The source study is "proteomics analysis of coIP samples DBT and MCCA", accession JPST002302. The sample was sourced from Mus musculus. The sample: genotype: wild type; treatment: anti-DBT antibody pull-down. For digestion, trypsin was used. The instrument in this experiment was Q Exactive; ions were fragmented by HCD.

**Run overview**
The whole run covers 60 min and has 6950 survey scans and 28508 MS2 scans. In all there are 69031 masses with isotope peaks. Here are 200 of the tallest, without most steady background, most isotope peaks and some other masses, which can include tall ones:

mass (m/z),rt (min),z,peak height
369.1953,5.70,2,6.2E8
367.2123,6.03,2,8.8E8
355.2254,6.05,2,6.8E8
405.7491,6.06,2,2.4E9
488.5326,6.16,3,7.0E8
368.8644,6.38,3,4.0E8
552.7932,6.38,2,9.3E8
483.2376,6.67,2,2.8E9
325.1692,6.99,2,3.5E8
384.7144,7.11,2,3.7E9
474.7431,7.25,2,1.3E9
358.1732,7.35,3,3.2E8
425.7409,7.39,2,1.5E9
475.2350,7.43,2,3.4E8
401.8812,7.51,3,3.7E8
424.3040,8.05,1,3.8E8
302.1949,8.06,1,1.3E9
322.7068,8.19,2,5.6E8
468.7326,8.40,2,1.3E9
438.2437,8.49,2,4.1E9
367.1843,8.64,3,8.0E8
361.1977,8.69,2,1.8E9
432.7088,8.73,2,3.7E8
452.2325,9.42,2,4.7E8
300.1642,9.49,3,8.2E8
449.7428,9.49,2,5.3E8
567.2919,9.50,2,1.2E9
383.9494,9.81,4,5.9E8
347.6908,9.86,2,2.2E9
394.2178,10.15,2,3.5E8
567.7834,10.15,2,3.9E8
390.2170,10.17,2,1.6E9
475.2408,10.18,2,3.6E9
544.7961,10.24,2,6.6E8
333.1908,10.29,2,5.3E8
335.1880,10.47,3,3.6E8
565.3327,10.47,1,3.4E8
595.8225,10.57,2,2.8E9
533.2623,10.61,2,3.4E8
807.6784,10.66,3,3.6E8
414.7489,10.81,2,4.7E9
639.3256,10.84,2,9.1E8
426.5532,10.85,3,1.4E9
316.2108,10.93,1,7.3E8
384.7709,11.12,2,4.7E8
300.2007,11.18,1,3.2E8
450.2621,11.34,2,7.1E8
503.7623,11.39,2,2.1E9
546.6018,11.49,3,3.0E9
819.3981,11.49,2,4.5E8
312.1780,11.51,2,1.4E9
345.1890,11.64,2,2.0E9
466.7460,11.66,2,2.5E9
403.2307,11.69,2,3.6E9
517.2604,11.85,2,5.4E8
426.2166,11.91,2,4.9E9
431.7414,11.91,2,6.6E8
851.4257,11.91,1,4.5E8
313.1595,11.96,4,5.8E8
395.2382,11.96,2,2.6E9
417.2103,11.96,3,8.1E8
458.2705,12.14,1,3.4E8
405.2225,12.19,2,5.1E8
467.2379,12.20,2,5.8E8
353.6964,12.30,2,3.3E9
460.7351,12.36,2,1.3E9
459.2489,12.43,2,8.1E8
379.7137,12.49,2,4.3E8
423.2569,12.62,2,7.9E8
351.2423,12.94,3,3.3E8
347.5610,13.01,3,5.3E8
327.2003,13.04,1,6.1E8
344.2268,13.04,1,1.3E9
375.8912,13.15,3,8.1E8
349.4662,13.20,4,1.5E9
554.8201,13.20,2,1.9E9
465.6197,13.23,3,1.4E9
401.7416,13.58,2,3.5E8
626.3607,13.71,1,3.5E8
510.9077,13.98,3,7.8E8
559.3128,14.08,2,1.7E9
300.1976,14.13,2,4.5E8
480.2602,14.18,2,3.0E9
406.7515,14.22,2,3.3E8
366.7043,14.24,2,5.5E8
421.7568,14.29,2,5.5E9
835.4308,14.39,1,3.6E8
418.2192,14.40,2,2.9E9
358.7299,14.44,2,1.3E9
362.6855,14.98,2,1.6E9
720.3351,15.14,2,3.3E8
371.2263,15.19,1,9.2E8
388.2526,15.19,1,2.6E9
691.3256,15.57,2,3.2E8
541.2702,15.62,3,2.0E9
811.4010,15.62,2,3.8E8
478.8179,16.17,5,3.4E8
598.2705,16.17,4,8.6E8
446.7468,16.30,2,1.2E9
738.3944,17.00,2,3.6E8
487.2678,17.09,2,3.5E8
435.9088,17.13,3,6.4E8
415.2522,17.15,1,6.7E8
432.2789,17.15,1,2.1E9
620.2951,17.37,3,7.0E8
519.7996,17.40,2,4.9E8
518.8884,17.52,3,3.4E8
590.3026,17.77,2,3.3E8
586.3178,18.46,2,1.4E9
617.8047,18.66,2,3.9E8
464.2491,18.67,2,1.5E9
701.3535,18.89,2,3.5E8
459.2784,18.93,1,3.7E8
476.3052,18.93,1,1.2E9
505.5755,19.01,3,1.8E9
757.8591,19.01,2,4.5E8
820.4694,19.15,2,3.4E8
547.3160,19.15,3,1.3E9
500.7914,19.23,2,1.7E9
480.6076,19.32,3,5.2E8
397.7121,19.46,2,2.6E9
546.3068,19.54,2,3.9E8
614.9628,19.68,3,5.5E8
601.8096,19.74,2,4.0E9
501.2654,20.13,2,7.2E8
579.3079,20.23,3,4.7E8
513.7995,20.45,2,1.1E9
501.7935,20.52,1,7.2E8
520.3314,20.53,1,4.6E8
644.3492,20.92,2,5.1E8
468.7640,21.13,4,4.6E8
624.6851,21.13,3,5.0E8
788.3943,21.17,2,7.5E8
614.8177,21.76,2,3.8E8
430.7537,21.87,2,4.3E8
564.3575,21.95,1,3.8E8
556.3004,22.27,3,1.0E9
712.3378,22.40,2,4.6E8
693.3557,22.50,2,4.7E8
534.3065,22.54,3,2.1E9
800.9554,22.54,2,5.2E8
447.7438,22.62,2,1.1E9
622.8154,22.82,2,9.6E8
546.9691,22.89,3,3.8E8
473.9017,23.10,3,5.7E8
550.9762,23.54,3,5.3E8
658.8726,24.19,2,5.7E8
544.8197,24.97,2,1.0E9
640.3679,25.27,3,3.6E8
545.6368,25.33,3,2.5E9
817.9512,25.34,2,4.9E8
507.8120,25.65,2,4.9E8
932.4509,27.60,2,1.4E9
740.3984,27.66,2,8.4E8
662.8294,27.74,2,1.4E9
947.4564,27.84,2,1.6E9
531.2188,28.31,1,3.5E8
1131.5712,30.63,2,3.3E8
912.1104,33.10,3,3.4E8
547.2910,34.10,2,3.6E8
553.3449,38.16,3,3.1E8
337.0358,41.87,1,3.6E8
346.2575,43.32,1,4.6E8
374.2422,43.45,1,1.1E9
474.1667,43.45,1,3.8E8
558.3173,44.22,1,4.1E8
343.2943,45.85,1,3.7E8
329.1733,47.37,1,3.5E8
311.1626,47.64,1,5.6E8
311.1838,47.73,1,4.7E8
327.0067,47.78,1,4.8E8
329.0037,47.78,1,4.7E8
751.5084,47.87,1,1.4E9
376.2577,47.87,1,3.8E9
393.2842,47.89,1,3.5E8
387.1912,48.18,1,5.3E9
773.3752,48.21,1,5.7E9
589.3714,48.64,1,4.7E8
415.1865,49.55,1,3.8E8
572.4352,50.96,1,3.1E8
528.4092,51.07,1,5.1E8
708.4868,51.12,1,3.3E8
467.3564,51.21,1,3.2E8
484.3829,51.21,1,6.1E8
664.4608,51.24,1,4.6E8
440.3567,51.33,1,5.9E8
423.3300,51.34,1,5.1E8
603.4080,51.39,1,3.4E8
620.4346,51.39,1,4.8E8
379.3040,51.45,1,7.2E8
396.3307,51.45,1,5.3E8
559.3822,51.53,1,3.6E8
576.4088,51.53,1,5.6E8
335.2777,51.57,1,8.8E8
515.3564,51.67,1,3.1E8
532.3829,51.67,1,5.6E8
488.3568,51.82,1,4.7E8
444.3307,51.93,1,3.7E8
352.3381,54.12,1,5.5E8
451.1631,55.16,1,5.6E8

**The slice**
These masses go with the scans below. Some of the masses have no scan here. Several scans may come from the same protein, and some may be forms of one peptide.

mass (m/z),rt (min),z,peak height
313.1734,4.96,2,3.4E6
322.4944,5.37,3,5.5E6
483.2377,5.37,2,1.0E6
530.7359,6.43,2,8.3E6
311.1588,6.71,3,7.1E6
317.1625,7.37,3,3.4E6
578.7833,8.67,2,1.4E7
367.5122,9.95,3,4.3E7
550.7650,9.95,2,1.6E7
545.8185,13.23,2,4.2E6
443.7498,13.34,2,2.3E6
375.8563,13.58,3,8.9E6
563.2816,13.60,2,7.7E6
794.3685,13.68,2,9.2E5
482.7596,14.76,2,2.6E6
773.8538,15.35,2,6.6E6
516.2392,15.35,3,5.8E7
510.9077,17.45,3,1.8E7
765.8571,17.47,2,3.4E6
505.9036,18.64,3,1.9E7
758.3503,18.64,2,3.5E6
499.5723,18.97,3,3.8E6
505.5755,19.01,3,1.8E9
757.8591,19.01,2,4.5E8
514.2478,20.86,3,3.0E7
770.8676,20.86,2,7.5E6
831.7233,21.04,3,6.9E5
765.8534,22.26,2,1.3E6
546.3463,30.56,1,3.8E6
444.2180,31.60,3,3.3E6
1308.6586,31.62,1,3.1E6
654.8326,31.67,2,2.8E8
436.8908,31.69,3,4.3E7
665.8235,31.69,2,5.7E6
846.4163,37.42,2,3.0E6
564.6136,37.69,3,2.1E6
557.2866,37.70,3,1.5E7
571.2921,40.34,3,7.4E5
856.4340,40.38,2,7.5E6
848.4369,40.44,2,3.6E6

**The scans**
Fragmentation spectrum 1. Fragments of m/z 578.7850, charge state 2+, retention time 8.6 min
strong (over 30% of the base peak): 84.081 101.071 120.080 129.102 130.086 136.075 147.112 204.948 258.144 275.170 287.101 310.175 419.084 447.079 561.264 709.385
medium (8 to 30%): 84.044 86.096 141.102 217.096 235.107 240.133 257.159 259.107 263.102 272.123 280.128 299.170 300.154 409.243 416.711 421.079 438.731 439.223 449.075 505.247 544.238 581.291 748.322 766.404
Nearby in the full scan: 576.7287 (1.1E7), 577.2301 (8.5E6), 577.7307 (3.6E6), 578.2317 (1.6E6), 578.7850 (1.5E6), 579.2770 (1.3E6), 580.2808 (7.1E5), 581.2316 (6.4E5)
Identified fragments: 120.080 imm F | 84.081 imm K-NH3 | 147.112 y1 | 136.075 imm Y | 129.102 y1-H2O | 130.086 y1-NH3 | 310.175 y2 | 101.071 imm Q | 581.291 y5 | 409.243 y3 | 748.322 b6 | 84.044 imm Q-NH3 | 439.223 y7-NH3^2 | 280.128 b4-NH3^2 | 263.102 b2 | 766.404 y6 | 438.731 y7-H2O^2 | 505.247 y8^2 | 235.107 a2 | 272.123 internal-GDV
First choice: FDQK[Carbamidomethyl]GDVYK - fair, 75%
Source protein: Lipoamide acyltransferase component of branched-chain alpha-keto acid dehydrogenase complex, mitochondrial (Dbt, P53395), if the peptide is right

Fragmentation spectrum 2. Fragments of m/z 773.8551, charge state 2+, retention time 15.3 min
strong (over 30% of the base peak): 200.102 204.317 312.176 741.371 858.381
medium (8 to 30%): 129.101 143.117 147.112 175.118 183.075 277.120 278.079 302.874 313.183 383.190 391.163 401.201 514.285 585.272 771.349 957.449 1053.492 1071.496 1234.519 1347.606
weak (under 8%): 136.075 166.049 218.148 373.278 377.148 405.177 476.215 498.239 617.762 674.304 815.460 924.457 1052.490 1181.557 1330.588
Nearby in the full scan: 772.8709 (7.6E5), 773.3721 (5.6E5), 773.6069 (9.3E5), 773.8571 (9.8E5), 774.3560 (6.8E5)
Identified fragments: 312.176 y2 | 858.381 y7 | 200.102 b2 | 1347.606 y11 | 585.272 y5 | 183.075 b2-NH3 | 771.349 y6 | 1071.496 y9 | 1234.519 y10 | 175.118 y1 | 278.079 internal-M[Dioxidation]N | 313.183 b3 | 957.449 y8 | 391.163 internal-IM[Dioxidation]N | 277.120 internal-IM[Dioxidation] | 498.239 y4 | 674.304 y11^2 | 377.148 internal-M[Dioxidation]NV | 476.215 b4 | 1330.588 y11-NH3 | 617.762 y10^2 | 405.177 internal-QIM[Dioxidation]
First choice: AQIM[Dioxidation]NVSWSADHR - good, 90%
Source protein: Lipoamide acyltransferase component of branched-chain alpha-keto acid dehydrogenase complex, mitochondrial (Dbt, P53395)

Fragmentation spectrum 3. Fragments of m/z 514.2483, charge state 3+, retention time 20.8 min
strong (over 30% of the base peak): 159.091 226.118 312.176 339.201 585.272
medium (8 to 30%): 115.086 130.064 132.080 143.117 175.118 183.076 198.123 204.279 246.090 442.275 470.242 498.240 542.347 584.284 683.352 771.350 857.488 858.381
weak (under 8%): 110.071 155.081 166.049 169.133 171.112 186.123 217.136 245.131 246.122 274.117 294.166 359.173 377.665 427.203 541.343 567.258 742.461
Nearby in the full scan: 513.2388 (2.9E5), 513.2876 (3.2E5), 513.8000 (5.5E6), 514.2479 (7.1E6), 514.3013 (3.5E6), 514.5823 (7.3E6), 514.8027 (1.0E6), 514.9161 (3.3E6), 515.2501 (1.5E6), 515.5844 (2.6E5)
Against scan 2, this peptide measures about 5.97 Da lighter. Recurring here: scan 2's y1, y2, y4, y5, y6 and y7. Moved by the same mass: scan 2's b4 to 470.242.
Identified fragments: 312.176 y2 | 226.118 b2 | 159.091 imm W | 339.201 b3 | 585.272 y5 | 175.118 y1 | 771.350 y6 | 858.381 y7 | 198.123 a2 | 584.284 b5 | 470.242 b4 | 246.090 internal-MN | 498.240 y4 | 683.352 b6 | 567.258 b5-NH3 | 377.665 y6-NH3^2 | 110.071 imm H | 359.173 internal-IMN | 217.136 internal-IM-CO | 427.203 y3 | 246.122 internal-SW-CO | 294.166 y2-H2O | 245.131 internal-IM | 274.117 internal-SW
First choice: [Delta:H(2)C(2)]-AQIMNVSWSADHR - good, 90%
Source protein: Lipoamide acyltransferase component of branched-chain alpha-keto acid dehydrogenase complex, mitochondrial (Dbt, P53395)

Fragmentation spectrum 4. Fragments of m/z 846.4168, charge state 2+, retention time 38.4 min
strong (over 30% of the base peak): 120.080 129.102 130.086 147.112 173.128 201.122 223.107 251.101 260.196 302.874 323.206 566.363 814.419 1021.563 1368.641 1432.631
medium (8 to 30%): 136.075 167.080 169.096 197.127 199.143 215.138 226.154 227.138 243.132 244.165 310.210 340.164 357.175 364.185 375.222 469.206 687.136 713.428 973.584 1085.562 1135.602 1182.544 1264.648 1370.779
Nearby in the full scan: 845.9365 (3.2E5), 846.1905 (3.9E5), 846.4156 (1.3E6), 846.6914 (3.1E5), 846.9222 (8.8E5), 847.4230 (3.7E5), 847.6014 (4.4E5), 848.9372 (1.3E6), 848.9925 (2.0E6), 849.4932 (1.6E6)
Identified fragments: 223.107 a2 | 1368.641 b12-CH4SO | 260.196 y2 | 251.101 b2 | 129.102 y1-H2O | 814.419 precursor-CH4SO^2 | 147.112 y1 | 120.080 imm F | 1021.563 y9-CH4SO | 1432.631 b12 | 130.086 y1-NH3 | 136.075 imm Y | 1135.602 y10-CH4SO | 1085.562 y9 | 1264.648 y11-CH4SO | 364.185 b3 | 357.175 internal-LEN | 1182.544 b10
First choice: SYLENPAFM[Oxidation]LLDLK and a sodium ion in place of a proton (+21.982 Da), position not fixed by the fragments - tentative, 40%
Source protein: Lipoamide acyltransferase component of branched-chain alpha-keto acid dehydrogenase complex, mitochondrial (Dbt, P53395), if the peptide is right

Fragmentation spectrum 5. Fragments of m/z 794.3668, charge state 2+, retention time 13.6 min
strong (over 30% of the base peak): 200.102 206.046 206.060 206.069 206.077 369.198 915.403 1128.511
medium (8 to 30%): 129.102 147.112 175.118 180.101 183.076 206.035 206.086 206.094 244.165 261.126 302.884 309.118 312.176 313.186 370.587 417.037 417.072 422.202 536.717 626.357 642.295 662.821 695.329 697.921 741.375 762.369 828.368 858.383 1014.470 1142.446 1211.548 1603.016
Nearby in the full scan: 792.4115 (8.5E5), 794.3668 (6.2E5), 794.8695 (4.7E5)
Against scan 2, the neutral mass is about 41.02 Da heavier. Shared peaks include that scan's b2, b3 and y1.
Identified fragments: 200.102 b2 | 915.403 y7 | 369.198 y2 | 1128.511 y9 | 642.295 y5 | 175.118 y1 | 183.076 b2-NH3 | 1211.548 y10-CH4SO | 828.368 y6 | 313.186 b3 | 762.369 precursor-CH4SO^2 | 1014.470 y8
First choice: AQIM[Oxidation]NVSWSADH[Carbamidomethyl]R - fair, 75%
Source protein: Lipoamide acyltransferase component of branched-chain alpha-keto acid dehydrogenase complex, mitochondrial (Dbt, P53395), if the peptide is right

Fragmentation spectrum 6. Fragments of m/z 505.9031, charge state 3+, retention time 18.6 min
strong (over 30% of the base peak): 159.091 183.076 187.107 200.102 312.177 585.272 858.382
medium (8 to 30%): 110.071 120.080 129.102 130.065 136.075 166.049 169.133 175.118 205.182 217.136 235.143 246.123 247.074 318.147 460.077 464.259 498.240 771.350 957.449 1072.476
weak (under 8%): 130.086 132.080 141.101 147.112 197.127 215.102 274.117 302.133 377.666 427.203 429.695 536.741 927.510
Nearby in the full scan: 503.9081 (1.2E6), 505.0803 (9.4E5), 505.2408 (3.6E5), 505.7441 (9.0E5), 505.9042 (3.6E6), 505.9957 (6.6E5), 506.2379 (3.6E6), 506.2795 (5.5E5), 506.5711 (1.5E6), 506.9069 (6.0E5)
Against scan 3, this peptide measures about 25.04 Da lighter. The peaks in common include scan 3's y1, y2, y3, y4, y5, y6 and y7.
Identified fragments: 312.177 y2 | 200.102 b2 | 858.382 y7 | 585.272 y5 | 183.076 b2-NH3 | 187.107 internal-VS | 159.091 imm W | 175.118 y1 | 1072.476 y9 | 771.350 y6 | 247.074 internal-MN[Deamidated] | 498.240 y4 | 110.071 imm H | 246.123 internal-SW-CO | 957.449 y8 | 274.117 internal-SW | 215.102 internal-N[Deamidated]V | 429.695 y7^2 | 302.133 internal-N[Deamidated]VS | 377.666 y6-NH3^2 | 427.203 y3 | 536.741 y9^2
First choice: AQIMN[Deamidated]VSWSADHR - firm, 99%
Source protein: Lipoamide acyltransferase component of branched-chain alpha-keto acid dehydrogenase complex, mitochondrial (Dbt, P53395)

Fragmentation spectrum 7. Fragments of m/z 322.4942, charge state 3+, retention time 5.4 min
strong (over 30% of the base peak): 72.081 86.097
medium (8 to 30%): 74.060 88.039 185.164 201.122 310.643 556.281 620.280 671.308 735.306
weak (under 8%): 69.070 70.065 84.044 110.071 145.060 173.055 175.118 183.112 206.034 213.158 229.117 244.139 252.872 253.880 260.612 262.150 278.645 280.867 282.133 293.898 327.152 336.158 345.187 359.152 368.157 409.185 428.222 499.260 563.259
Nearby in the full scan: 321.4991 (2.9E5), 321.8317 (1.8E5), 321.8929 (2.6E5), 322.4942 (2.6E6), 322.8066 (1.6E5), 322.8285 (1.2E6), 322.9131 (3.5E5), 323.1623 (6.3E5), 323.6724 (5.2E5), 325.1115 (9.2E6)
Identified fragments: 86.097 imm L/I | 72.081 imm V | 185.164 a2 | 310.643 y6-H2O^2 | 735.306 y7-H2O | 620.280 y6-H2O | 201.122 internal-ID-CO | 88.039 imm D | 74.060 imm T | 262.150 y2 | 282.133 y5-H2O^2 | 173.055 internal-DG | 244.139 y2-H2O | 409.185 y3 | 345.187 y3-CH4SO | 229.117 internal-ID | 145.060 internal-DG-CO | 368.157 y7-H2O^2 | 175.118 y1 | 563.259 y5-H2O | 213.158 b2
First choice: VIDGATM[Oxidation]SR - good, 95%
Source protein: Lipoamide acyltransferase component of branched-chain alpha-keto acid dehydrogenase complex, mitochondrial (Dbt, P53395)

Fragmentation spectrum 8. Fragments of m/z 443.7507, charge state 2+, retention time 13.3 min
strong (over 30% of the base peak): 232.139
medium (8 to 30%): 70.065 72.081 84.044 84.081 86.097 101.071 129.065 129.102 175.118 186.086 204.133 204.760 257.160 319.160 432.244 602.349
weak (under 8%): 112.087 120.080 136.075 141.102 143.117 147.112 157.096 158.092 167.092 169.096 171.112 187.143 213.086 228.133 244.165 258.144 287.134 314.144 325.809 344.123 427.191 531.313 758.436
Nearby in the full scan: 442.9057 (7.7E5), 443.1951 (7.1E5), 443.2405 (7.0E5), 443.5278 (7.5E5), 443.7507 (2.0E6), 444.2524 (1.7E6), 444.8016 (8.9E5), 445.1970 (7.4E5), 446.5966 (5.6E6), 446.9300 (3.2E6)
Identified fragments: 129.102 y1-H2O | 72.081 imm V | 86.097 imm L/I | 602.349 y6 | 101.071 a2 | 204.133 y2 | 84.081 imm K-NH3 | 186.086 b3 | 129.065 b2 | 319.160 y3 | 432.244 y4 | 531.313 y5 | 147.112 y1 | 758.436 y8 | 228.133 internal-AGV | 158.092 a3
First choice: GAGVAVLDGK - firm, 99%
Source protein: Influenza virus NS1A-binding protein homolog (Ivns1abp, Q920Q8)

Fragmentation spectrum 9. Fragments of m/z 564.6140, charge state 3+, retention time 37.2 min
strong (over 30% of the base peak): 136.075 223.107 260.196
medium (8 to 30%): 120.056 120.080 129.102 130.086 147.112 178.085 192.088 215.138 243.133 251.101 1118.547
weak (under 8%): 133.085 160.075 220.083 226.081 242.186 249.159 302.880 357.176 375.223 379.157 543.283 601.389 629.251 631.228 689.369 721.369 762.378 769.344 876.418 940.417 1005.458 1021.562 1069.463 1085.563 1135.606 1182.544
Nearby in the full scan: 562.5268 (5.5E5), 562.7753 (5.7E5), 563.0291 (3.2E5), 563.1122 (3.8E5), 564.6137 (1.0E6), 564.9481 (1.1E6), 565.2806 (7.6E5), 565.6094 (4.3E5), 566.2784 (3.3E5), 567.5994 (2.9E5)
Identified fragments: 223.107 a2 | 136.075 imm Y | 260.196 y2 | 147.112 y1 | 129.102 y1-H2O | 251.101 b2 | 130.086 y1-NH3 | 120.080 imm F | 1118.547 b10-CH4SO | 243.133 internal-LE | 215.138 internal-LE-CO | 1021.562 y9-CH4SO | 242.186 y2-H2O | 1182.544 b10 | 689.369 y12-CH4SO^2 | 1085.563 y9 | 543.283 y9^2 | 721.369 y12^2 | 1005.458 b9-CH4SO | 1135.606 y10-CH4SO | 357.176 internal-LEN | 1069.463 b9
First choice: SYLENPAFM[Oxidation]LLDLK with a sodium ion in place of a proton (+21.982 Da) (unlocalised) - tentative, 40%
Source protein: Lipoamide acyltransferase component of branched-chain alpha-keto acid dehydrogenase complex, mitochondrial (Dbt, P53395), if the peptide is right

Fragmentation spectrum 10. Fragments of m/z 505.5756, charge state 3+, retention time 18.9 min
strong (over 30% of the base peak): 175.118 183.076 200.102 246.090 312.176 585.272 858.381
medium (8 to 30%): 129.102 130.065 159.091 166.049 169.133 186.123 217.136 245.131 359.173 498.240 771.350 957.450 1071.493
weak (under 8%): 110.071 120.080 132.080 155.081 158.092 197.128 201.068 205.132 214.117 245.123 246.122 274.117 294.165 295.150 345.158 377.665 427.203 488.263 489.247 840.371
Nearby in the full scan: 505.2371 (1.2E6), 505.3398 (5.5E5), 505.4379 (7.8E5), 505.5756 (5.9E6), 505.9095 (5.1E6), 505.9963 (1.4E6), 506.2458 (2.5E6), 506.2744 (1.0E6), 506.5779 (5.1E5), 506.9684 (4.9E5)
Compared with scan 6, this peptide measures about 0.98 Da lighter. Recurring here: scan 6's y1, y2, y3, y4, y5, y6, y7 and y8. Shifted by that mass: that scan's y9 to 1071.493.
Identified fragments: 312.176 y2 | 200.102 b2 | 858.381 y7 | 585.272 y5 | 183.076 b2-NH3 | 175.118 y1 | 246.090 internal-MN | 159.091 imm W | 771.350 y6 | 217.136 internal-IM-CO | 186.123 internal-NV-CO | 359.173 internal-IMN | 1071.493 y9 | 498.240 y4 | 957.450 y8 | 245.131 internal-IM | 345.158 internal-MNV | 214.117 internal-NV | 427.203 y3 | 377.665 y6-NH3^2 | 294.165 y2-H2O | 110.071 imm H | 840.371 y7-H2O | 158.092 y1-NH3 | 246.122 internal-SW-CO | 274.117 internal-SW | 295.150 y2-NH3
First choice: AQIMNVSWSADHR - firm, 99%
Source protein: Lipoamide acyltransferase component of branched-chain alpha-keto acid dehydrogenase complex, mitochondrial (Dbt, P53395)

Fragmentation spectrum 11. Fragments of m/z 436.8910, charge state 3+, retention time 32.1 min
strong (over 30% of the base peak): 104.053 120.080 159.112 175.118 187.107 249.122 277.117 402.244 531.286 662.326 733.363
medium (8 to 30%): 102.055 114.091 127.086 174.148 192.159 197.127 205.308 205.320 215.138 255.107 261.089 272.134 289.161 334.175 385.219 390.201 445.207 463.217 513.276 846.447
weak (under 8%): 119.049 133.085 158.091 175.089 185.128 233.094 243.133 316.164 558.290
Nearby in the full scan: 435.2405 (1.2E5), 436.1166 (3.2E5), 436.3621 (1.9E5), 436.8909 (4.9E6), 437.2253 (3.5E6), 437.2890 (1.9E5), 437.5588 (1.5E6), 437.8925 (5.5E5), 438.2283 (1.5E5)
Identified fragments: 159.112 a2 | 531.286 y4 | 120.080 imm F | 277.117 internal-FE | 402.244 y3 | 662.326 y5 | 104.053 imm M | 733.363 y6 | 249.122 internal-FE-CO | 187.107 b2 | 175.118 y1 | 463.217 b4 | 289.161 y2 | 846.447 y7 | 272.134 y2-NH3 | 513.276 y4-H2O | 334.175 b3 | 102.055 imm E | 390.201 internal-FEI | 445.207 b4-H2O | 261.089 internal-ME | 385.219 y3-NH3 | 215.138 internal-EI-CO | 233.094 internal-ME-CO | 158.091 y1-NH3 | 558.290 b5-H2O | 243.133 internal-EI | 316.164 b3-H2O | 185.128 internal-IA
First choice: SVFEIAMELNR - firm, 99%
Source protein: Lipoamide acyltransferase component of branched-chain alpha-keto acid dehydrogenase complex, mitochondrial (Dbt, P53395)

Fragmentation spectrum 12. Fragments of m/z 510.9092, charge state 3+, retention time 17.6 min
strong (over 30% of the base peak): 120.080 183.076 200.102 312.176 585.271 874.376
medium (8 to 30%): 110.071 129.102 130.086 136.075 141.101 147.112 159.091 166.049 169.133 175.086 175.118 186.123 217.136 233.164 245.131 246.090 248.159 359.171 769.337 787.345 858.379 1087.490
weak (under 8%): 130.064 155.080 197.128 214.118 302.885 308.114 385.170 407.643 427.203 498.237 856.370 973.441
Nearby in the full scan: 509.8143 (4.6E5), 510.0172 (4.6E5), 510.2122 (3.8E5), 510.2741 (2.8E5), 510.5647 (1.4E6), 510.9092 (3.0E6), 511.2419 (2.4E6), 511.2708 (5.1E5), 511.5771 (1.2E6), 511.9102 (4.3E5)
Compared with scan 10, this peptide measures about 16.00 Da heavier. The peaks in common include scan 10's b2, y1, y2, y3, y4 and y5. Moved by the same mass: scan 10's y6 to 787.345, y7 to 874.376, y8 to 973.441, y9 to 1087.490.
Identified fragments: 312.176 y2 | 200.102 b2 | 874.376 y7 | 585.271 y5 | 183.076 b2-NH3 | 175.118 y1 | 246.090 internal-MN | 186.123 internal-NV-CO | 217.136 internal-IM-CO | 787.345 y6 | 110.071 imm H | 359.171 internal-IMN | 769.337 y6-H2O | 159.091 imm W | 245.131 internal-IM | 1087.490 y9 | 973.441 y8 | 214.118 internal-NV | 498.237 y4 | 427.203 y3 | 856.370 y7-H2O | 385.170 y6-H2O^2
First choice: AQIMNVSW[Oxidation]SADHR - good, 90%
Source protein: Lipoamide acyltransferase component of branched-chain alpha-keto acid dehydrogenase complex, mitochondrial (Dbt, P53395)

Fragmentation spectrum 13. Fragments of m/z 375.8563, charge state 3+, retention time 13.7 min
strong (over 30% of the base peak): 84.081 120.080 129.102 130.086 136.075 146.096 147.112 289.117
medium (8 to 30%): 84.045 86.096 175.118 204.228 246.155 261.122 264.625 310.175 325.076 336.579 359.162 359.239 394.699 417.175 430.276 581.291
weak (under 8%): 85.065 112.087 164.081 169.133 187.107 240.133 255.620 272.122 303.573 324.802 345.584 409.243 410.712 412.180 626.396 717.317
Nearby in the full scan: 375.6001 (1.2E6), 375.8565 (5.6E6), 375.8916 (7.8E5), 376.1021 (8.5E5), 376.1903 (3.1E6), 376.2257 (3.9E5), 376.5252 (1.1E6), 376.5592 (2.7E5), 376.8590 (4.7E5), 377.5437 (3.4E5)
Identified fragments: 84.081 imm K-NH3 | 129.102 y1-H2O | 136.075 imm Y | 120.080 imm F | 146.096 a1 | 289.117 b2 | 130.086 y1-NH3 | 147.112 y1 | 261.122 a2 | 310.175 y2 | 581.291 y5 | 359.162 b6^2 | 84.045 imm Q-NH3 | 417.175 b3 | 264.625 b4-NH3^2 | 272.122 internal-GDV | 410.712 y7-NH3^2 | 409.243 y3 | 717.317 b6
First choice: [Delta:H(2)C(2)]-FDQKGDVYK - good, 85%
Source protein: Lipoamide acyltransferase component of branched-chain alpha-keto acid dehydrogenase complex, mitochondrial (Dbt, P53395)

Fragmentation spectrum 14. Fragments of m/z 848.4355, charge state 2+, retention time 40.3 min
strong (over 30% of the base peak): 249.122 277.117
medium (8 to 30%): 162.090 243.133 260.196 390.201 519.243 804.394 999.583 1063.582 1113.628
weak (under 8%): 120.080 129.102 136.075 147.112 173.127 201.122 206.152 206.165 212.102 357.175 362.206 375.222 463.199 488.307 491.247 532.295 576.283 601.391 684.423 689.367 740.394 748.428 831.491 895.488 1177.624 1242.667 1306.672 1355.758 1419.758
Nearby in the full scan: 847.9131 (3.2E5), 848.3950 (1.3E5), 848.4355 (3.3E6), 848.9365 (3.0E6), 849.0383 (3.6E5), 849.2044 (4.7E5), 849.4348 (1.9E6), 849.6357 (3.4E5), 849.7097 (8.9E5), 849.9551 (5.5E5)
Identified fragments: 249.122 a2 | 277.117 b2 | 1063.582 y9 | 999.583 y9-CH4SO | 390.201 b3 | 519.243 b4 | 243.133 internal-LE | 260.196 y2 | 1113.628 y10-CH4SO | 375.222 y3 | 120.080 imm F | 1242.667 y11-CH4SO | 1306.672 y11 | 357.175 internal-LEN | 1177.624 y10 | 601.391 y5 | 147.112 y1 | 488.307 y4 | 129.102 y1-H2O | 136.075 imm Y | 576.283 internal-PAFM[Oxidation]L | 831.491 y7-CH4SO | 463.199 internal-PAFM[Oxidation] | 491.247 a4 | 895.488 y7 | 748.428 y6 | 1419.758 y12 | 1355.758 y12-CH4SO | 362.206 a3 | 532.295 y9^2 | 689.367 internal-PAFM[Oxidation]LL | 684.423 y6-CH4SO | 212.102 internal-NP
First choice: [Delta:H(2)C(2)]-SYLENPAFM[Oxidation]LLDLK - good, 85%
Source protein: Lipoamide acyltransferase component of branched-chain alpha-keto acid dehydrogenase complex, mitochondrial (Dbt, P53395)

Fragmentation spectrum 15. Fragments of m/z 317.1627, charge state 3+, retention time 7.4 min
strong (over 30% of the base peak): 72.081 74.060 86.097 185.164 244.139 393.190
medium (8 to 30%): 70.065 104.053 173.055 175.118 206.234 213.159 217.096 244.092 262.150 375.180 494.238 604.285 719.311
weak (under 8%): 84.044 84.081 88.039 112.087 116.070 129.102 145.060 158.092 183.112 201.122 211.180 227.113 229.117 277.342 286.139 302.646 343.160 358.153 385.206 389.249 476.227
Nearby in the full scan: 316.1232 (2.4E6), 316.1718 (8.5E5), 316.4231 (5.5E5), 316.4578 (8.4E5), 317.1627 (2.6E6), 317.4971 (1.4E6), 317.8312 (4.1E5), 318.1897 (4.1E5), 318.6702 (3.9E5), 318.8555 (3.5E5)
Compared with scan 7, the neutral mass is about 15.99 Da lighter. Recurring here: that scan's b2, y1 and y2. Shifted by that mass: that scan's y3 to 393.190.
Identified fragments: 72.081 imm V | 86.097 imm L/I | 74.060 imm T | 393.190 y3 | 244.139 y2-H2O | 185.164 a2 | 244.092 internal-DGA | 604.285 y6-H2O | 262.150 y2 | 173.055 internal-DG | 375.180 y3-H2O | 175.118 y1 | 494.238 y4 | 719.311 y7-H2O | 104.053 imm M | 213.159 b2 | 286.139 internal-IDG | 201.122 internal-ID-CO | 302.646 y6-H2O^2 | 112.087 imm R-NH3 | 385.206 b4 | 229.117 internal-ID | 476.227 y4-H2O | 145.060 internal-DG-CO | 158.092 y1-NH3 | 88.039 imm D
First choice: VIDGATMSR - firm, 99%
Source protein: Lipoamide acyltransferase component of branched-chain alpha-keto acid dehydrogenase complex, mitochondrial (Dbt, P53395)

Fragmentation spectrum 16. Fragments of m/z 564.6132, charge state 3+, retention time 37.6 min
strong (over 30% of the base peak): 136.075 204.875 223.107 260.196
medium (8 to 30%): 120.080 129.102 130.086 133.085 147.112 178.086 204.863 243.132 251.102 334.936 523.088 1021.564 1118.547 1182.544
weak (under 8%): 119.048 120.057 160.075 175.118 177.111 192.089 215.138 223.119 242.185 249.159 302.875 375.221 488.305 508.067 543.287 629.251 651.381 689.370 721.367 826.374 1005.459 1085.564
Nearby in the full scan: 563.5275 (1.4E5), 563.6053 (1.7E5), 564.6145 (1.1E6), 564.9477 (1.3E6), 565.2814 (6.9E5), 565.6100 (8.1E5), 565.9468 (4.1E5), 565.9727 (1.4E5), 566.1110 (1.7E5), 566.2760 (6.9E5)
Identified fragments: 223.107 a2 | 136.075 imm Y | 260.196 y2 | 147.112 y1 | 129.102 y1-H2O | 130.086 y1-NH3 | 251.102 b2 | 243.132 internal-LE | 120.080 imm F | 1021.564 y9-CH4SO | 1118.547 b10-CH4SO | 1182.544 b10 | 215.138 internal-LE-CO | 1085.564 y9 | 543.287 y9^2 | 689.370 y12-CH4SO^2 | 1005.459 b9-CH4SO | 721.367 y12^2 | 242.185 y2-H2O
First choice: SYLENPAFM[Oxidation]LLDLK plus a sodium ion in place of a proton (+21.982 Da), site not determined - tentative, 40%
Source protein: Lipoamide acyltransferase component of branched-chain alpha-keto acid dehydrogenase complex, mitochondrial (Dbt, P53395), if the peptide is right

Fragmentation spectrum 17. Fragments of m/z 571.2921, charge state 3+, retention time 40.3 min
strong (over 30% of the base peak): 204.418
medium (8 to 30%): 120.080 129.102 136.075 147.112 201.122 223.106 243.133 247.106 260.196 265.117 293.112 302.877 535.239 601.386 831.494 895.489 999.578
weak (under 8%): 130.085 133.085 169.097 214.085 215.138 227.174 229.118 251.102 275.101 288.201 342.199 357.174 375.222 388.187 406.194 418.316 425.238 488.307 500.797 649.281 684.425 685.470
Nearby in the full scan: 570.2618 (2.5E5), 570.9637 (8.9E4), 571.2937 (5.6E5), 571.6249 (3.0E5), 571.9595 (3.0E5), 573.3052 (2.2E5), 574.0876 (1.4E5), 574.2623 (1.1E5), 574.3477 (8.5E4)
Compared with scan 14, the neutral mass is about 16.00 Da heavier. Shared peaks include that scan's y1, y2, y3, y4, y5 and y7. Shifted by that mass: that scan's b2 to 293.112, b3 to 406.194, b4 to 535.239.
Identified fragments: 120.080 imm F | 831.494 y7-CH4SO | 260.196 y2 | 265.117 a2 | 129.102 y1-H2O | 293.112 b2 | 136.075 imm Y | 147.112 y1 | 601.386 y5 | 895.489 y7 | 535.239 b4 | 999.578 y9-CH4SO | 275.101 b2-H2O | 649.281 b5 | 357.174 internal-LEN | 375.222 y3 | 406.194 b3 | 684.425 y6-CH4SO | 488.307 y4 | 342.199 internal-LLD | 130.085 y1-NH3 | 388.187 b3-H2O
First choice: [Acetyl]-SYLENPAFM[Oxidation]LLDLK - good, 85%
Source protein: Lipoamide acyltransferase component of branched-chain alpha-keto acid dehydrogenase complex, mitochondrial (Dbt, P53395)

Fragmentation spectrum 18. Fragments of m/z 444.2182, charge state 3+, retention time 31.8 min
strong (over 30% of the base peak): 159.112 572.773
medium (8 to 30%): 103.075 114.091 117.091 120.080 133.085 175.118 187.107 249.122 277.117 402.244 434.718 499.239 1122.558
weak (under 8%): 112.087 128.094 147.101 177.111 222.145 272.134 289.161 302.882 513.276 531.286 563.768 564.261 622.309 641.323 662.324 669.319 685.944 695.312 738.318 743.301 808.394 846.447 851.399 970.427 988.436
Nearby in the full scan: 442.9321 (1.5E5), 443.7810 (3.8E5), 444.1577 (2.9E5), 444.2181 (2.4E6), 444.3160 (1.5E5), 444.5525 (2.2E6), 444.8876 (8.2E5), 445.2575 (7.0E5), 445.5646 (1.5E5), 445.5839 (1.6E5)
Against scan 11, the neutral mass is about 21.98 Da heavier. The peaks in common include scan 11's b2, y1, y2, y3, y4, y5 and y7.
Identified fragments: 159.112 a2 | 572.773 y9^2 | 120.080 imm F | 175.118 y1 | 187.107 b2 | 499.239 y8^2 | 402.244 y3 | 564.261 y9-NH3^2 | 531.286 y4 | 846.447 y7 | 622.309 y10^2 | 513.276 y4-H2O | 563.768 y9-H2O^2 | 669.319 b6 | 112.087 imm R-NH3 | 289.161 y2 | 641.323 a6 | 662.324 y5 | 272.134 y2-NH3
First choice: SVFEIAMELNR + a sodium ion in place of a proton (+21.982 Da) (site open) - good, 90%
Source protein: Lipoamide acyltransferase component of branched-chain alpha-keto acid dehydrogenase complex, mitochondrial (Dbt, P53395)

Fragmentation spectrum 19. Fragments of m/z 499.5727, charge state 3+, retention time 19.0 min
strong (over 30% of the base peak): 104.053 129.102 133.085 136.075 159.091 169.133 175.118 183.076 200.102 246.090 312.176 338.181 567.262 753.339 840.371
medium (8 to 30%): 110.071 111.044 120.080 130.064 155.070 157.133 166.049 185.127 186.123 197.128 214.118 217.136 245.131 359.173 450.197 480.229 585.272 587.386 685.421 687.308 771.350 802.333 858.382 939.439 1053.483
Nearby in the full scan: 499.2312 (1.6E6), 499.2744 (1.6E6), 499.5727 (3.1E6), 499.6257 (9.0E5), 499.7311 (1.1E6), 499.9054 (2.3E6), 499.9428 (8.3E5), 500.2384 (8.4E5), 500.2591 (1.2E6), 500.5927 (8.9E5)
Identified fragments: no assignments
First choice: not identified

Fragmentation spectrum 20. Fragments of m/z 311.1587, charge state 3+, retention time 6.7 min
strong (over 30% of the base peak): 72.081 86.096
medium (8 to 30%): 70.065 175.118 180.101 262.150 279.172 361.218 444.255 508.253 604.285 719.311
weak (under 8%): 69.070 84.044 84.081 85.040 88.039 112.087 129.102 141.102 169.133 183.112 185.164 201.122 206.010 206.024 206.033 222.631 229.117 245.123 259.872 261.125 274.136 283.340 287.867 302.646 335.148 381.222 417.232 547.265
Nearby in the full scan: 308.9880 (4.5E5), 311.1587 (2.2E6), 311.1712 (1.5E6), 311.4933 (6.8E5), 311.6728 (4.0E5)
Identified fragments: 86.096 imm L/I | 72.081 imm V | 604.285 y6 | 719.311 y7 | 262.150 y2 | 175.118 y1 | 185.164 a2 | 201.122 internal-ID-CO | 547.265 y5 | 274.136 y5^2 | 245.123 y2-NH3 | 88.039 imm D | 112.087 imm R-NH3 | 229.117 internal-ID | 302.646 y6^2
First choice: VIDGAT[Dehydrated]MSR - good, 85%
Source protein: Lipoamide acyltransferase component of branched-chain alpha-keto acid dehydrogenase complex, mitochondrial (Dbt, P53395)

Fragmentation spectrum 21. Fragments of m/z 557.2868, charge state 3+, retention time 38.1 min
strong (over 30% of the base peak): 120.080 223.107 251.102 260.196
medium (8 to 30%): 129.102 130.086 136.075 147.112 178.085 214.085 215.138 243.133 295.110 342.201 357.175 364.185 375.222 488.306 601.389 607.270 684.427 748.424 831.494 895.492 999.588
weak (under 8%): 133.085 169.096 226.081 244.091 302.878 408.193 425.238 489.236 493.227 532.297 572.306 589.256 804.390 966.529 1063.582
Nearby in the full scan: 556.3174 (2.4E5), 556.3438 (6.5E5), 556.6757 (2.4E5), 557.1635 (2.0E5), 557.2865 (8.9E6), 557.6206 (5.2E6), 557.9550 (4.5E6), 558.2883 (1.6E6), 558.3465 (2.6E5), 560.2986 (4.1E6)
Compared with scan 14, the neutral mass is about 26.02 Da lighter. Recurring here: that scan's y2, y3, y4, y5, y6, y7, y9 and y9^2. Shifted by that mass: scan 14's b2 to 251.102, b3 to 364.185, b4 to 493.227.
Identified fragments: 223.107 a2 | 120.080 imm F | 260.196 y2 | 251.102 b2 | 831.494 y7-CH4SO | 895.492 y7 | 607.270 b5 | 601.389 y5 | 136.075 imm Y | 147.112 y1 | 357.175 internal-LEN | 375.222 y3 | 243.133 internal-LE | 488.306 y4 | 129.102 y1-H2O | 748.424 y6 | 684.427 y6-CH4SO | 364.185 b3 | 215.138 internal-LE-CO | 342.201 internal-LLD | 295.110 internal-FM[Oxidation] | 999.588 y9-CH4SO | 130.086 y1-NH3 | 169.096 internal-PA | 1063.582 y9 | 408.193 internal-FM[Oxidation]L | 493.227 b4 | 489.236 internal-M[Oxidation]LLD | 532.297 y9^2 | 966.529 y8 | 589.256 b5-H2O | 244.091 internal-EN | 226.081 internal-EN-H2O
First choice: SYLENPAFM[Oxidation]LLDLK - firm, 99%
Source protein: Lipoamide acyltransferase component of branched-chain alpha-keto acid dehydrogenase complex, mitochondrial (Dbt, P53395)

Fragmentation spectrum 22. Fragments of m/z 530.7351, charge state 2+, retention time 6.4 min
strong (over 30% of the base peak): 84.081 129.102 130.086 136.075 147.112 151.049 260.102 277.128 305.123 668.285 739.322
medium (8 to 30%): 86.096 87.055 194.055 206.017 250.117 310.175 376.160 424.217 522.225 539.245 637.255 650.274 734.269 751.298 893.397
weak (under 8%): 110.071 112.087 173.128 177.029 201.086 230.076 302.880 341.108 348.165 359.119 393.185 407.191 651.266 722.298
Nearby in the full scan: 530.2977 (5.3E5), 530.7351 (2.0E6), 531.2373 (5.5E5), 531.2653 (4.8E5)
Identified fragments: no assignments
First choice: unassigned

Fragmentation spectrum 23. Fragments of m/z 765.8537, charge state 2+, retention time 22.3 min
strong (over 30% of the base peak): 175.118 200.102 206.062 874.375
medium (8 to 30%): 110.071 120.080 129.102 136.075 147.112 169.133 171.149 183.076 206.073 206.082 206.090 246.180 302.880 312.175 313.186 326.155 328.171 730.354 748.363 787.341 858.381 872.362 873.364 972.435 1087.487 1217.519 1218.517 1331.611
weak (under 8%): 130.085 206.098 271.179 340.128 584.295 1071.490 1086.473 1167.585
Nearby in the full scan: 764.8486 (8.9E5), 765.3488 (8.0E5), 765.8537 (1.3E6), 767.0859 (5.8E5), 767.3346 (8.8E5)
The same neutral mass as scan 12, at another charge, but 5 min later. The peaks in common include scan 12's b2, y1, y2, y6, y7 and y9.
Identified fragments: 200.102 b2 | 874.375 y7 | 175.118 y1 | 313.186 b3 | 183.076 b2-NH3 | 1087.487 y9 | 1218.517 y10 | 312.175 y2 | 110.071 imm H | 787.341 y6 | 1331.611 y11
First choice: AQIMNVSW[Oxidation]SADHR - fair, 70%
Source protein: Lipoamide acyltransferase component of branched-chain alpha-keto acid dehydrogenase complex, mitochondrial (Dbt, P53395), if the peptide is right

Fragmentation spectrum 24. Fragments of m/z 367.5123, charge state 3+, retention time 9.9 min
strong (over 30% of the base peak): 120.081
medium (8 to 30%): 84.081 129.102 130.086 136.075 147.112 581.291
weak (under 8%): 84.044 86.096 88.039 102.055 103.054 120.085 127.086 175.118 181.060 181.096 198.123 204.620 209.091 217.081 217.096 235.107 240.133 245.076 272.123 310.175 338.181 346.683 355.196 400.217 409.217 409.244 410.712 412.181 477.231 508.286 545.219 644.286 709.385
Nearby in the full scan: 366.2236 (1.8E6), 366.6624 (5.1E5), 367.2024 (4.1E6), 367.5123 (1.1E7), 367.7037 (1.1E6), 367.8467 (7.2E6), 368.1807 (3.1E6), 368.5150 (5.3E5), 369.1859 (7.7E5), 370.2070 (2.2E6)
Relative to scan 13, this peptide measures about 25.03 Da lighter. Recurring here: scan 13's y1, y2, y3 and y5.
Identified fragments: 120.081 imm F | 129.102 y1-H2O | 84.081 imm K-NH3 | 136.075 imm Y | 147.112 y1 | 130.086 y1-NH3 | 581.291 y5 | 310.175 y2 | 410.712 y7-H2O^2 | 217.081 internal-DQ[Deamidated]-CO | 709.385 y6 | 477.231 y8^2 | 272.123 internal-GDV | 409.244 y3 | 355.196 y6^2 | 346.683 y6-NH3^2 | 235.107 a2 | 400.217 internal-KGDV | 245.076 internal-DQ[Deamidated] | 88.039 imm D
First choice: FDQ[Deamidated]KGDVYK - good, 95%
Source protein: Lipoamide acyltransferase component of branched-chain alpha-keto acid dehydrogenase complex, mitochondrial (Dbt, P53395)

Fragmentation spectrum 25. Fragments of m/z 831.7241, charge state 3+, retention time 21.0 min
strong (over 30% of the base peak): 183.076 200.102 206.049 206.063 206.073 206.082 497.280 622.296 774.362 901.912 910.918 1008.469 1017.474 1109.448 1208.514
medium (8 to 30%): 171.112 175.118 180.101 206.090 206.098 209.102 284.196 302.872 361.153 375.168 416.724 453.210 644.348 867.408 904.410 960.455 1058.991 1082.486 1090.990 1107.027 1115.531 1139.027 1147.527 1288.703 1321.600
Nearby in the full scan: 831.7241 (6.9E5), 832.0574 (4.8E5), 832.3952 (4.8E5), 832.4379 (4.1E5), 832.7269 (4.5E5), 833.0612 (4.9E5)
Identified fragments: no assignments
First choice: no confident match

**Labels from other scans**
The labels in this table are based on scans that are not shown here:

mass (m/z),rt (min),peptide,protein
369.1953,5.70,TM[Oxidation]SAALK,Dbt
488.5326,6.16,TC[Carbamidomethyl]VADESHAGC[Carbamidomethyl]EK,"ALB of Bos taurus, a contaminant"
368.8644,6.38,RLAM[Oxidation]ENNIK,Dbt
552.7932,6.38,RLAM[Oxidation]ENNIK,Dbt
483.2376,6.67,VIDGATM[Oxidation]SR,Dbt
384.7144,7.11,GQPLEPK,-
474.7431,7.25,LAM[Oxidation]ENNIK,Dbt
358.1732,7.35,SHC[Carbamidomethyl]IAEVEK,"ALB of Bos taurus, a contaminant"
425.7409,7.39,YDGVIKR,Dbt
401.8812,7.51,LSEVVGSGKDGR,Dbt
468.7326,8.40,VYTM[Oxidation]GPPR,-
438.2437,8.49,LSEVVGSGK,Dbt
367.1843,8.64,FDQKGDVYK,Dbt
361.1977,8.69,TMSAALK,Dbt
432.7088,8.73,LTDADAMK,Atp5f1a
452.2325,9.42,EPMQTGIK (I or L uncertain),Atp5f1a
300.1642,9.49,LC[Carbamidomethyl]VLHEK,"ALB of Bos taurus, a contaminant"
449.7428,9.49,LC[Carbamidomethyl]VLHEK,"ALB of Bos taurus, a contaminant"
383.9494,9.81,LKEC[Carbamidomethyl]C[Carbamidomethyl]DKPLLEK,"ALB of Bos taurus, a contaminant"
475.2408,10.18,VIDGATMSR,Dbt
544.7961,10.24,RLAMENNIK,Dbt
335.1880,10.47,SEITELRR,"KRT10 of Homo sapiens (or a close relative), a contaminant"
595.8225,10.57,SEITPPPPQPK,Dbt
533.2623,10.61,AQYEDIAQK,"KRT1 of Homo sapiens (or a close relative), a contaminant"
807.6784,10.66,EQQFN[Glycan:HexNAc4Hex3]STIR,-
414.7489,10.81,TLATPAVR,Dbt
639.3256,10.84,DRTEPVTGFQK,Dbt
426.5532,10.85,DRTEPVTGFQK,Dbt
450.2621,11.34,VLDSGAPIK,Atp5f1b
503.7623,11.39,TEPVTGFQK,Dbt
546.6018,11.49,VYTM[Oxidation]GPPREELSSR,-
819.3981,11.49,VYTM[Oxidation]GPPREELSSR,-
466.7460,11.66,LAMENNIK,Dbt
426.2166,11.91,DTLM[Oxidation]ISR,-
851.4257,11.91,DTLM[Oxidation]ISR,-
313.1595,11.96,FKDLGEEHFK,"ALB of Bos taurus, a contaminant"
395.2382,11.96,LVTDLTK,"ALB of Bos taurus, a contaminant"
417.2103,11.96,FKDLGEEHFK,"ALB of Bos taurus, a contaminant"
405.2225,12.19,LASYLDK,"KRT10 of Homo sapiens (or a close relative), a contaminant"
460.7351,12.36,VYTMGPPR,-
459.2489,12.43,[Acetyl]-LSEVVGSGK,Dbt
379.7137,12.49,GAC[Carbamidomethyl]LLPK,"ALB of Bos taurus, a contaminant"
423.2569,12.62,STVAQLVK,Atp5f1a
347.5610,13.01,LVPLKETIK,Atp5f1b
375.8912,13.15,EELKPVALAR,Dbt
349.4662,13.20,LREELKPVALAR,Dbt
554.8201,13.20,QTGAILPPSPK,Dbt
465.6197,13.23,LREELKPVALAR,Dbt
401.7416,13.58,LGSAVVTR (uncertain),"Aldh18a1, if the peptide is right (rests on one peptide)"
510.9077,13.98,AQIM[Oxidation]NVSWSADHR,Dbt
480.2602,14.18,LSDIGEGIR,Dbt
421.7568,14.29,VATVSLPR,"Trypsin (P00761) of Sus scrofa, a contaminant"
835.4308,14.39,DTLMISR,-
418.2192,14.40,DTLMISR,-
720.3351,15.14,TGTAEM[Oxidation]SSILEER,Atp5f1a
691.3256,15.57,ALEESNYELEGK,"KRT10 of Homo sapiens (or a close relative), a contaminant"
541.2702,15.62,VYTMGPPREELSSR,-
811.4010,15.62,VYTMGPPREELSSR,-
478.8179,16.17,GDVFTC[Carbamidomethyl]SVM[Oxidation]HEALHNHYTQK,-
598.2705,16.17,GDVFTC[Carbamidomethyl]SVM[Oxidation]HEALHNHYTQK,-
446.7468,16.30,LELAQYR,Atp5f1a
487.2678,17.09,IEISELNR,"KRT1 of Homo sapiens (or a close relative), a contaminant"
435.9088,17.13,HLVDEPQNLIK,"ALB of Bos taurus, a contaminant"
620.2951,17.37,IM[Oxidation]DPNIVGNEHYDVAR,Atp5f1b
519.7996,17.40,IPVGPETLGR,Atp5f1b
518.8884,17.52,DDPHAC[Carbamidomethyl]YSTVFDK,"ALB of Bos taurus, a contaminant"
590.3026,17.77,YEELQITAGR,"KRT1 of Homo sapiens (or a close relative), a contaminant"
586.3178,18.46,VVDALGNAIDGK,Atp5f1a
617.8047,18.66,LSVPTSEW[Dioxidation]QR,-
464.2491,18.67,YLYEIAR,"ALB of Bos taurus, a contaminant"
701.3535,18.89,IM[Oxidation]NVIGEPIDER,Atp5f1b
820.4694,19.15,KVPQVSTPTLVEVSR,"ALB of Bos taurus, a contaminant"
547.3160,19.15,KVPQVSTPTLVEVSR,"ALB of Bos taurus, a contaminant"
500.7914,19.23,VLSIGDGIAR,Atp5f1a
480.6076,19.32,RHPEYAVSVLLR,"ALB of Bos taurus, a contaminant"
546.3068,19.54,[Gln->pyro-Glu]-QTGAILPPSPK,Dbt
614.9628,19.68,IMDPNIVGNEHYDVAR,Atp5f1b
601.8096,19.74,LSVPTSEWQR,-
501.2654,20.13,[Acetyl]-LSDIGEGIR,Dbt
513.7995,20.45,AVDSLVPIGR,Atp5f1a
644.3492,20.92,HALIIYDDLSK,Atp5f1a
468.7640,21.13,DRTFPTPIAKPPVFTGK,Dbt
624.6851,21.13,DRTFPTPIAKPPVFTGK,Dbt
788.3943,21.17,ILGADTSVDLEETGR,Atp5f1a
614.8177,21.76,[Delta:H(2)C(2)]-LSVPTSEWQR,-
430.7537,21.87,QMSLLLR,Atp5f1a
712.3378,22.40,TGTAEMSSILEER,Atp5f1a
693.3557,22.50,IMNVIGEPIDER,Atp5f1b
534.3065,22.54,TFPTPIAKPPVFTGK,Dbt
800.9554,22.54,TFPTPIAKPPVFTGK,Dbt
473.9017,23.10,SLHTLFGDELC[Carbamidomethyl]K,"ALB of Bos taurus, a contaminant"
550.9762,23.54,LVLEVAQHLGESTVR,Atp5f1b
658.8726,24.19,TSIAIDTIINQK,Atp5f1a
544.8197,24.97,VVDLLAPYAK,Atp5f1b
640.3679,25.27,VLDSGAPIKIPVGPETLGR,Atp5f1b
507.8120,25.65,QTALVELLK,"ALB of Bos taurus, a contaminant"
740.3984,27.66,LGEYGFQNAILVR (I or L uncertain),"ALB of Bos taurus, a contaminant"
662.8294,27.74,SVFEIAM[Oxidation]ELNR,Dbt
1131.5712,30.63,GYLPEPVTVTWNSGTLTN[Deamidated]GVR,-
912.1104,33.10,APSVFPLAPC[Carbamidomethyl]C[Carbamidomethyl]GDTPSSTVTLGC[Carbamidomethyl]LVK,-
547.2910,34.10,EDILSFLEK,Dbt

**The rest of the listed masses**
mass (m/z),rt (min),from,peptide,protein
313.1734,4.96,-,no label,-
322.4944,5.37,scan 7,VIDGATM[Oxidation]SR,Dbt
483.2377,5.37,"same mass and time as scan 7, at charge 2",VIDGATM[Oxidation]SR,Dbt
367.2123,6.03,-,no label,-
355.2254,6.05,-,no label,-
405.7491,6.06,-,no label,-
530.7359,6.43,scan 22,no label,-
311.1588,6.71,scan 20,VIDGAT[Dehydrated]MSR,Dbt
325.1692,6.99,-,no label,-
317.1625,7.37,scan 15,VIDGATMSR,Dbt
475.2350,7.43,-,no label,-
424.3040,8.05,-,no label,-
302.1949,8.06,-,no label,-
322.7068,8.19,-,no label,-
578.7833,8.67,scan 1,FDQK[Carbamidomethyl]GDVYK (uncertain),"Dbt, if the peptide is right"
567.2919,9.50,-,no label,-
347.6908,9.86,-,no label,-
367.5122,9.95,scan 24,FDQ[Deamidated]KGDVYK,Dbt
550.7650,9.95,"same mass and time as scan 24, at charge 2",FDQ[Deamidated]KGDVYK,Dbt
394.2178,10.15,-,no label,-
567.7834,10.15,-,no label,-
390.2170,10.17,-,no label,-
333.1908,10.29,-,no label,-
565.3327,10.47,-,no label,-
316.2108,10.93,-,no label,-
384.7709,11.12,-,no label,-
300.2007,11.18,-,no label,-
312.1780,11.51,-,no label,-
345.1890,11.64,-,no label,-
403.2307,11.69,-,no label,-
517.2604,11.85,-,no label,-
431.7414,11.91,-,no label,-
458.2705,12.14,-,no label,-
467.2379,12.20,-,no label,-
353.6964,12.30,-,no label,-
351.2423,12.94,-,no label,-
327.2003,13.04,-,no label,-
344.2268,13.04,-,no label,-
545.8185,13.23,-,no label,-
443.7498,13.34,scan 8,GAGVAVLDGK,Ivns1abp
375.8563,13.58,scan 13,[Delta:H(2)C(2)]-FDQKGDVYK,Dbt
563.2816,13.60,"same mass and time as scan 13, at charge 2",[Delta:H(2)C(2)]-FDQKGDVYK,Dbt
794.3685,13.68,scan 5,AQIM[Oxidation]NVSWSADH[Carbamidomethyl]R (uncertain),"Dbt, if the peptide is right"
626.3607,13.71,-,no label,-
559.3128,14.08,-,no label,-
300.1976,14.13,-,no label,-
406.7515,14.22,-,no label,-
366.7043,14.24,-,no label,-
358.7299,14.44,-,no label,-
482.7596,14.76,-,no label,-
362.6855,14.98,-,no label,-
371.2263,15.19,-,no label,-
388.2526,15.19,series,"likely an ethoxylated polymer, one of a series 44.026 Da apart in neutral mass",-
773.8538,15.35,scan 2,AQIM[Dioxidation]NVSWSADHR,Dbt
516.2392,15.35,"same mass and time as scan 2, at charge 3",AQIM[Dioxidation]NVSWSADHR,Dbt
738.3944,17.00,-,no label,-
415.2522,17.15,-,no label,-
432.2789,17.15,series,"likely an ethoxylated polymer, one of a series 44.026 Da apart in neutral mass",-
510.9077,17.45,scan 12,AQIMNVSW[Oxidation]SADHR,Dbt
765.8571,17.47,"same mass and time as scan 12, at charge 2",AQIMNVSW[Oxidation]SADHR,Dbt
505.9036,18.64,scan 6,AQIMN[Deamidated]VSWSADHR,Dbt
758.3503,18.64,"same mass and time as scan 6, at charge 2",AQIMN[Deamidated]VSWSADHR,Dbt
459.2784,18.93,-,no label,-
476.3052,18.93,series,"likely an ethoxylated polymer, one of a series 44.026 Da apart in neutral mass",-
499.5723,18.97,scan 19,no label,-
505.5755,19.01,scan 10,AQIMNVSWSADHR,Dbt
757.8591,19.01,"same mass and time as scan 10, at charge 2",AQIMNVSWSADHR,Dbt
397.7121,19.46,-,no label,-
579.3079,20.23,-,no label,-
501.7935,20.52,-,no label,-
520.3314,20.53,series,"likely an ethoxylated polymer, one of a series 44.026 Da apart in neutral mass",-
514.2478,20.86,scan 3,[Delta:H(2)C(2)]-AQIMNVSWSADHR,Dbt
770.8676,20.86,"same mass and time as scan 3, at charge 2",[Delta:H(2)C(2)]-AQIMNVSWSADHR,Dbt
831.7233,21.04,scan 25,no label,-
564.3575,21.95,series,"likely an ethoxylated polymer, one of a series 44.026 Da apart in neutral mass",-
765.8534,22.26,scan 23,AQIMNVSW[Oxidation]SADHR (uncertain),"Dbt, if the peptide is right"
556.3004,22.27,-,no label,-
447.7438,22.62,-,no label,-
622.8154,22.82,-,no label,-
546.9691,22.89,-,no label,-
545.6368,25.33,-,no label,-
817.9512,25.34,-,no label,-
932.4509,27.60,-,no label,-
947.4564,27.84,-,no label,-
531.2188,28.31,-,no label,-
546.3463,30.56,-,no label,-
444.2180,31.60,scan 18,"SVFEIAMELNR and a sodium ion in place of a proton (+21.982 Da), position not fixed by the fragments",Dbt
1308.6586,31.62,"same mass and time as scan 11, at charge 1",SVFEIAMELNR,Dbt
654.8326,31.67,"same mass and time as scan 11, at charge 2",SVFEIAMELNR,Dbt
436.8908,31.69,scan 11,SVFEIAMELNR,Dbt
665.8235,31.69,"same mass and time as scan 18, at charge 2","SVFEIAMELNR and a sodium ion in place of a proton (+21.982 Da), position not fixed by the fragments",Dbt
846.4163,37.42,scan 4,SYLENPAFM[Oxidation]LLDLK + a sodium ion in place of a proton (+21.982 Da) (site open) (only a guess),"Dbt, if the peptide is right"
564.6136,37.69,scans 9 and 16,SYLENPAFM[Oxidation]LLDLK with a sodium ion in place of a proton (+21.982 Da); the site is not settled (only a guess),"Dbt, if the peptide is right"
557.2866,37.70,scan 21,SYLENPAFM[Oxidation]LLDLK,Dbt
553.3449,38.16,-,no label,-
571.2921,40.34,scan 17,[Acetyl]-SYLENPAFM[Oxidation]LLDLK,Dbt
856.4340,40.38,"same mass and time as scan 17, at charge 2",[Acetyl]-SYLENPAFM[Oxidation]LLDLK,Dbt
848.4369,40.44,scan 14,[Delta:H(2)C(2)]-SYLENPAFM[Oxidation]LLDLK,Dbt
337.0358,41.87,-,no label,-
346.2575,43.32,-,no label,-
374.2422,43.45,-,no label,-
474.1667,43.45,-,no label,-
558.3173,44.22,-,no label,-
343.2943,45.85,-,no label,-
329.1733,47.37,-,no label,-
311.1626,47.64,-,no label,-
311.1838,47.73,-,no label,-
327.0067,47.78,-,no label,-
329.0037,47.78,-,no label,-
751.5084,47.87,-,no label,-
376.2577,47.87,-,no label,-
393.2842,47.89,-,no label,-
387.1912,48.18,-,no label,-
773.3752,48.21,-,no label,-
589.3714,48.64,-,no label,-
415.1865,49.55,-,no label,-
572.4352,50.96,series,"likely an ethoxylated polymer, one of a series 44.026 Da apart in neutral mass",-
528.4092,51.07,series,"likely an ethoxylated polymer, one of a series 44.026 Da apart in neutral mass",-
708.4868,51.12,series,"likely an ethoxylated polymer, one of a series 44.026 Da apart in neutral mass",-
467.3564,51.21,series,"likely an ethoxylated polymer, one of a series 44.026 Da apart in neutral mass",-
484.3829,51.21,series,"likely an ethoxylated polymer, one of a series 44.026 Da apart in neutral mass",-
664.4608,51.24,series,"likely an ethoxylated polymer, one of a series 44.026 Da apart in neutral mass",-
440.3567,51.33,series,"likely an ethoxylated polymer, one of a series 44.026 Da apart in neutral mass",-
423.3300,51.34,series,"likely an ethoxylated polymer, one of a series 44.026 Da apart in neutral mass",-
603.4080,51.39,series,"likely an ethoxylated polymer, one of a series 44.026 Da apart in neutral mass",-
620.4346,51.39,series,"likely an ethoxylated polymer, one of a series 44.026 Da apart in neutral mass",-
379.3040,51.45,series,"likely an ethoxylated polymer, one of a series 44.026 Da apart in neutral mass",-
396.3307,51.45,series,"likely an ethoxylated polymer, one of a series 44.026 Da apart in neutral mass",-
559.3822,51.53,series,"likely an ethoxylated polymer, one of a series 44.026 Da apart in neutral mass",-
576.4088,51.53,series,"likely an ethoxylated polymer, one of a series 44.026 Da apart in neutral mass",-
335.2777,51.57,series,"likely an ethoxylated polymer, one of a series 44.026 Da apart in neutral mass",-
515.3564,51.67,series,"likely an ethoxylated polymer, one of a series 44.026 Da apart in neutral mass",-
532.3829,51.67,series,"likely an ethoxylated polymer, one of a series 44.026 Da apart in neutral mass",-
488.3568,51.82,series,"likely an ethoxylated polymer, one of a series 44.026 Da apart in neutral mass",-
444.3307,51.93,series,"likely an ethoxylated polymer, one of a series 44.026 Da apart in neutral mass",-
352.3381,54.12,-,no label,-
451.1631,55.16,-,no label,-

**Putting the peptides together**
- Scans 2, 3, 6, 7, 10, 11, 12, 13, 14, 15, 17, 18, 20, 21 and 24: 5 peptides of Lipoamide acyltransferase component of branched-chain alpha-keto acid dehydrogenase complex, mitochondrial (Dbt, P53395). These scans cover residues 366-376, 432-462 and 469-482 of its 482 residues. Scans 1, 4, 5, 9, 16 and 23 may belong here too.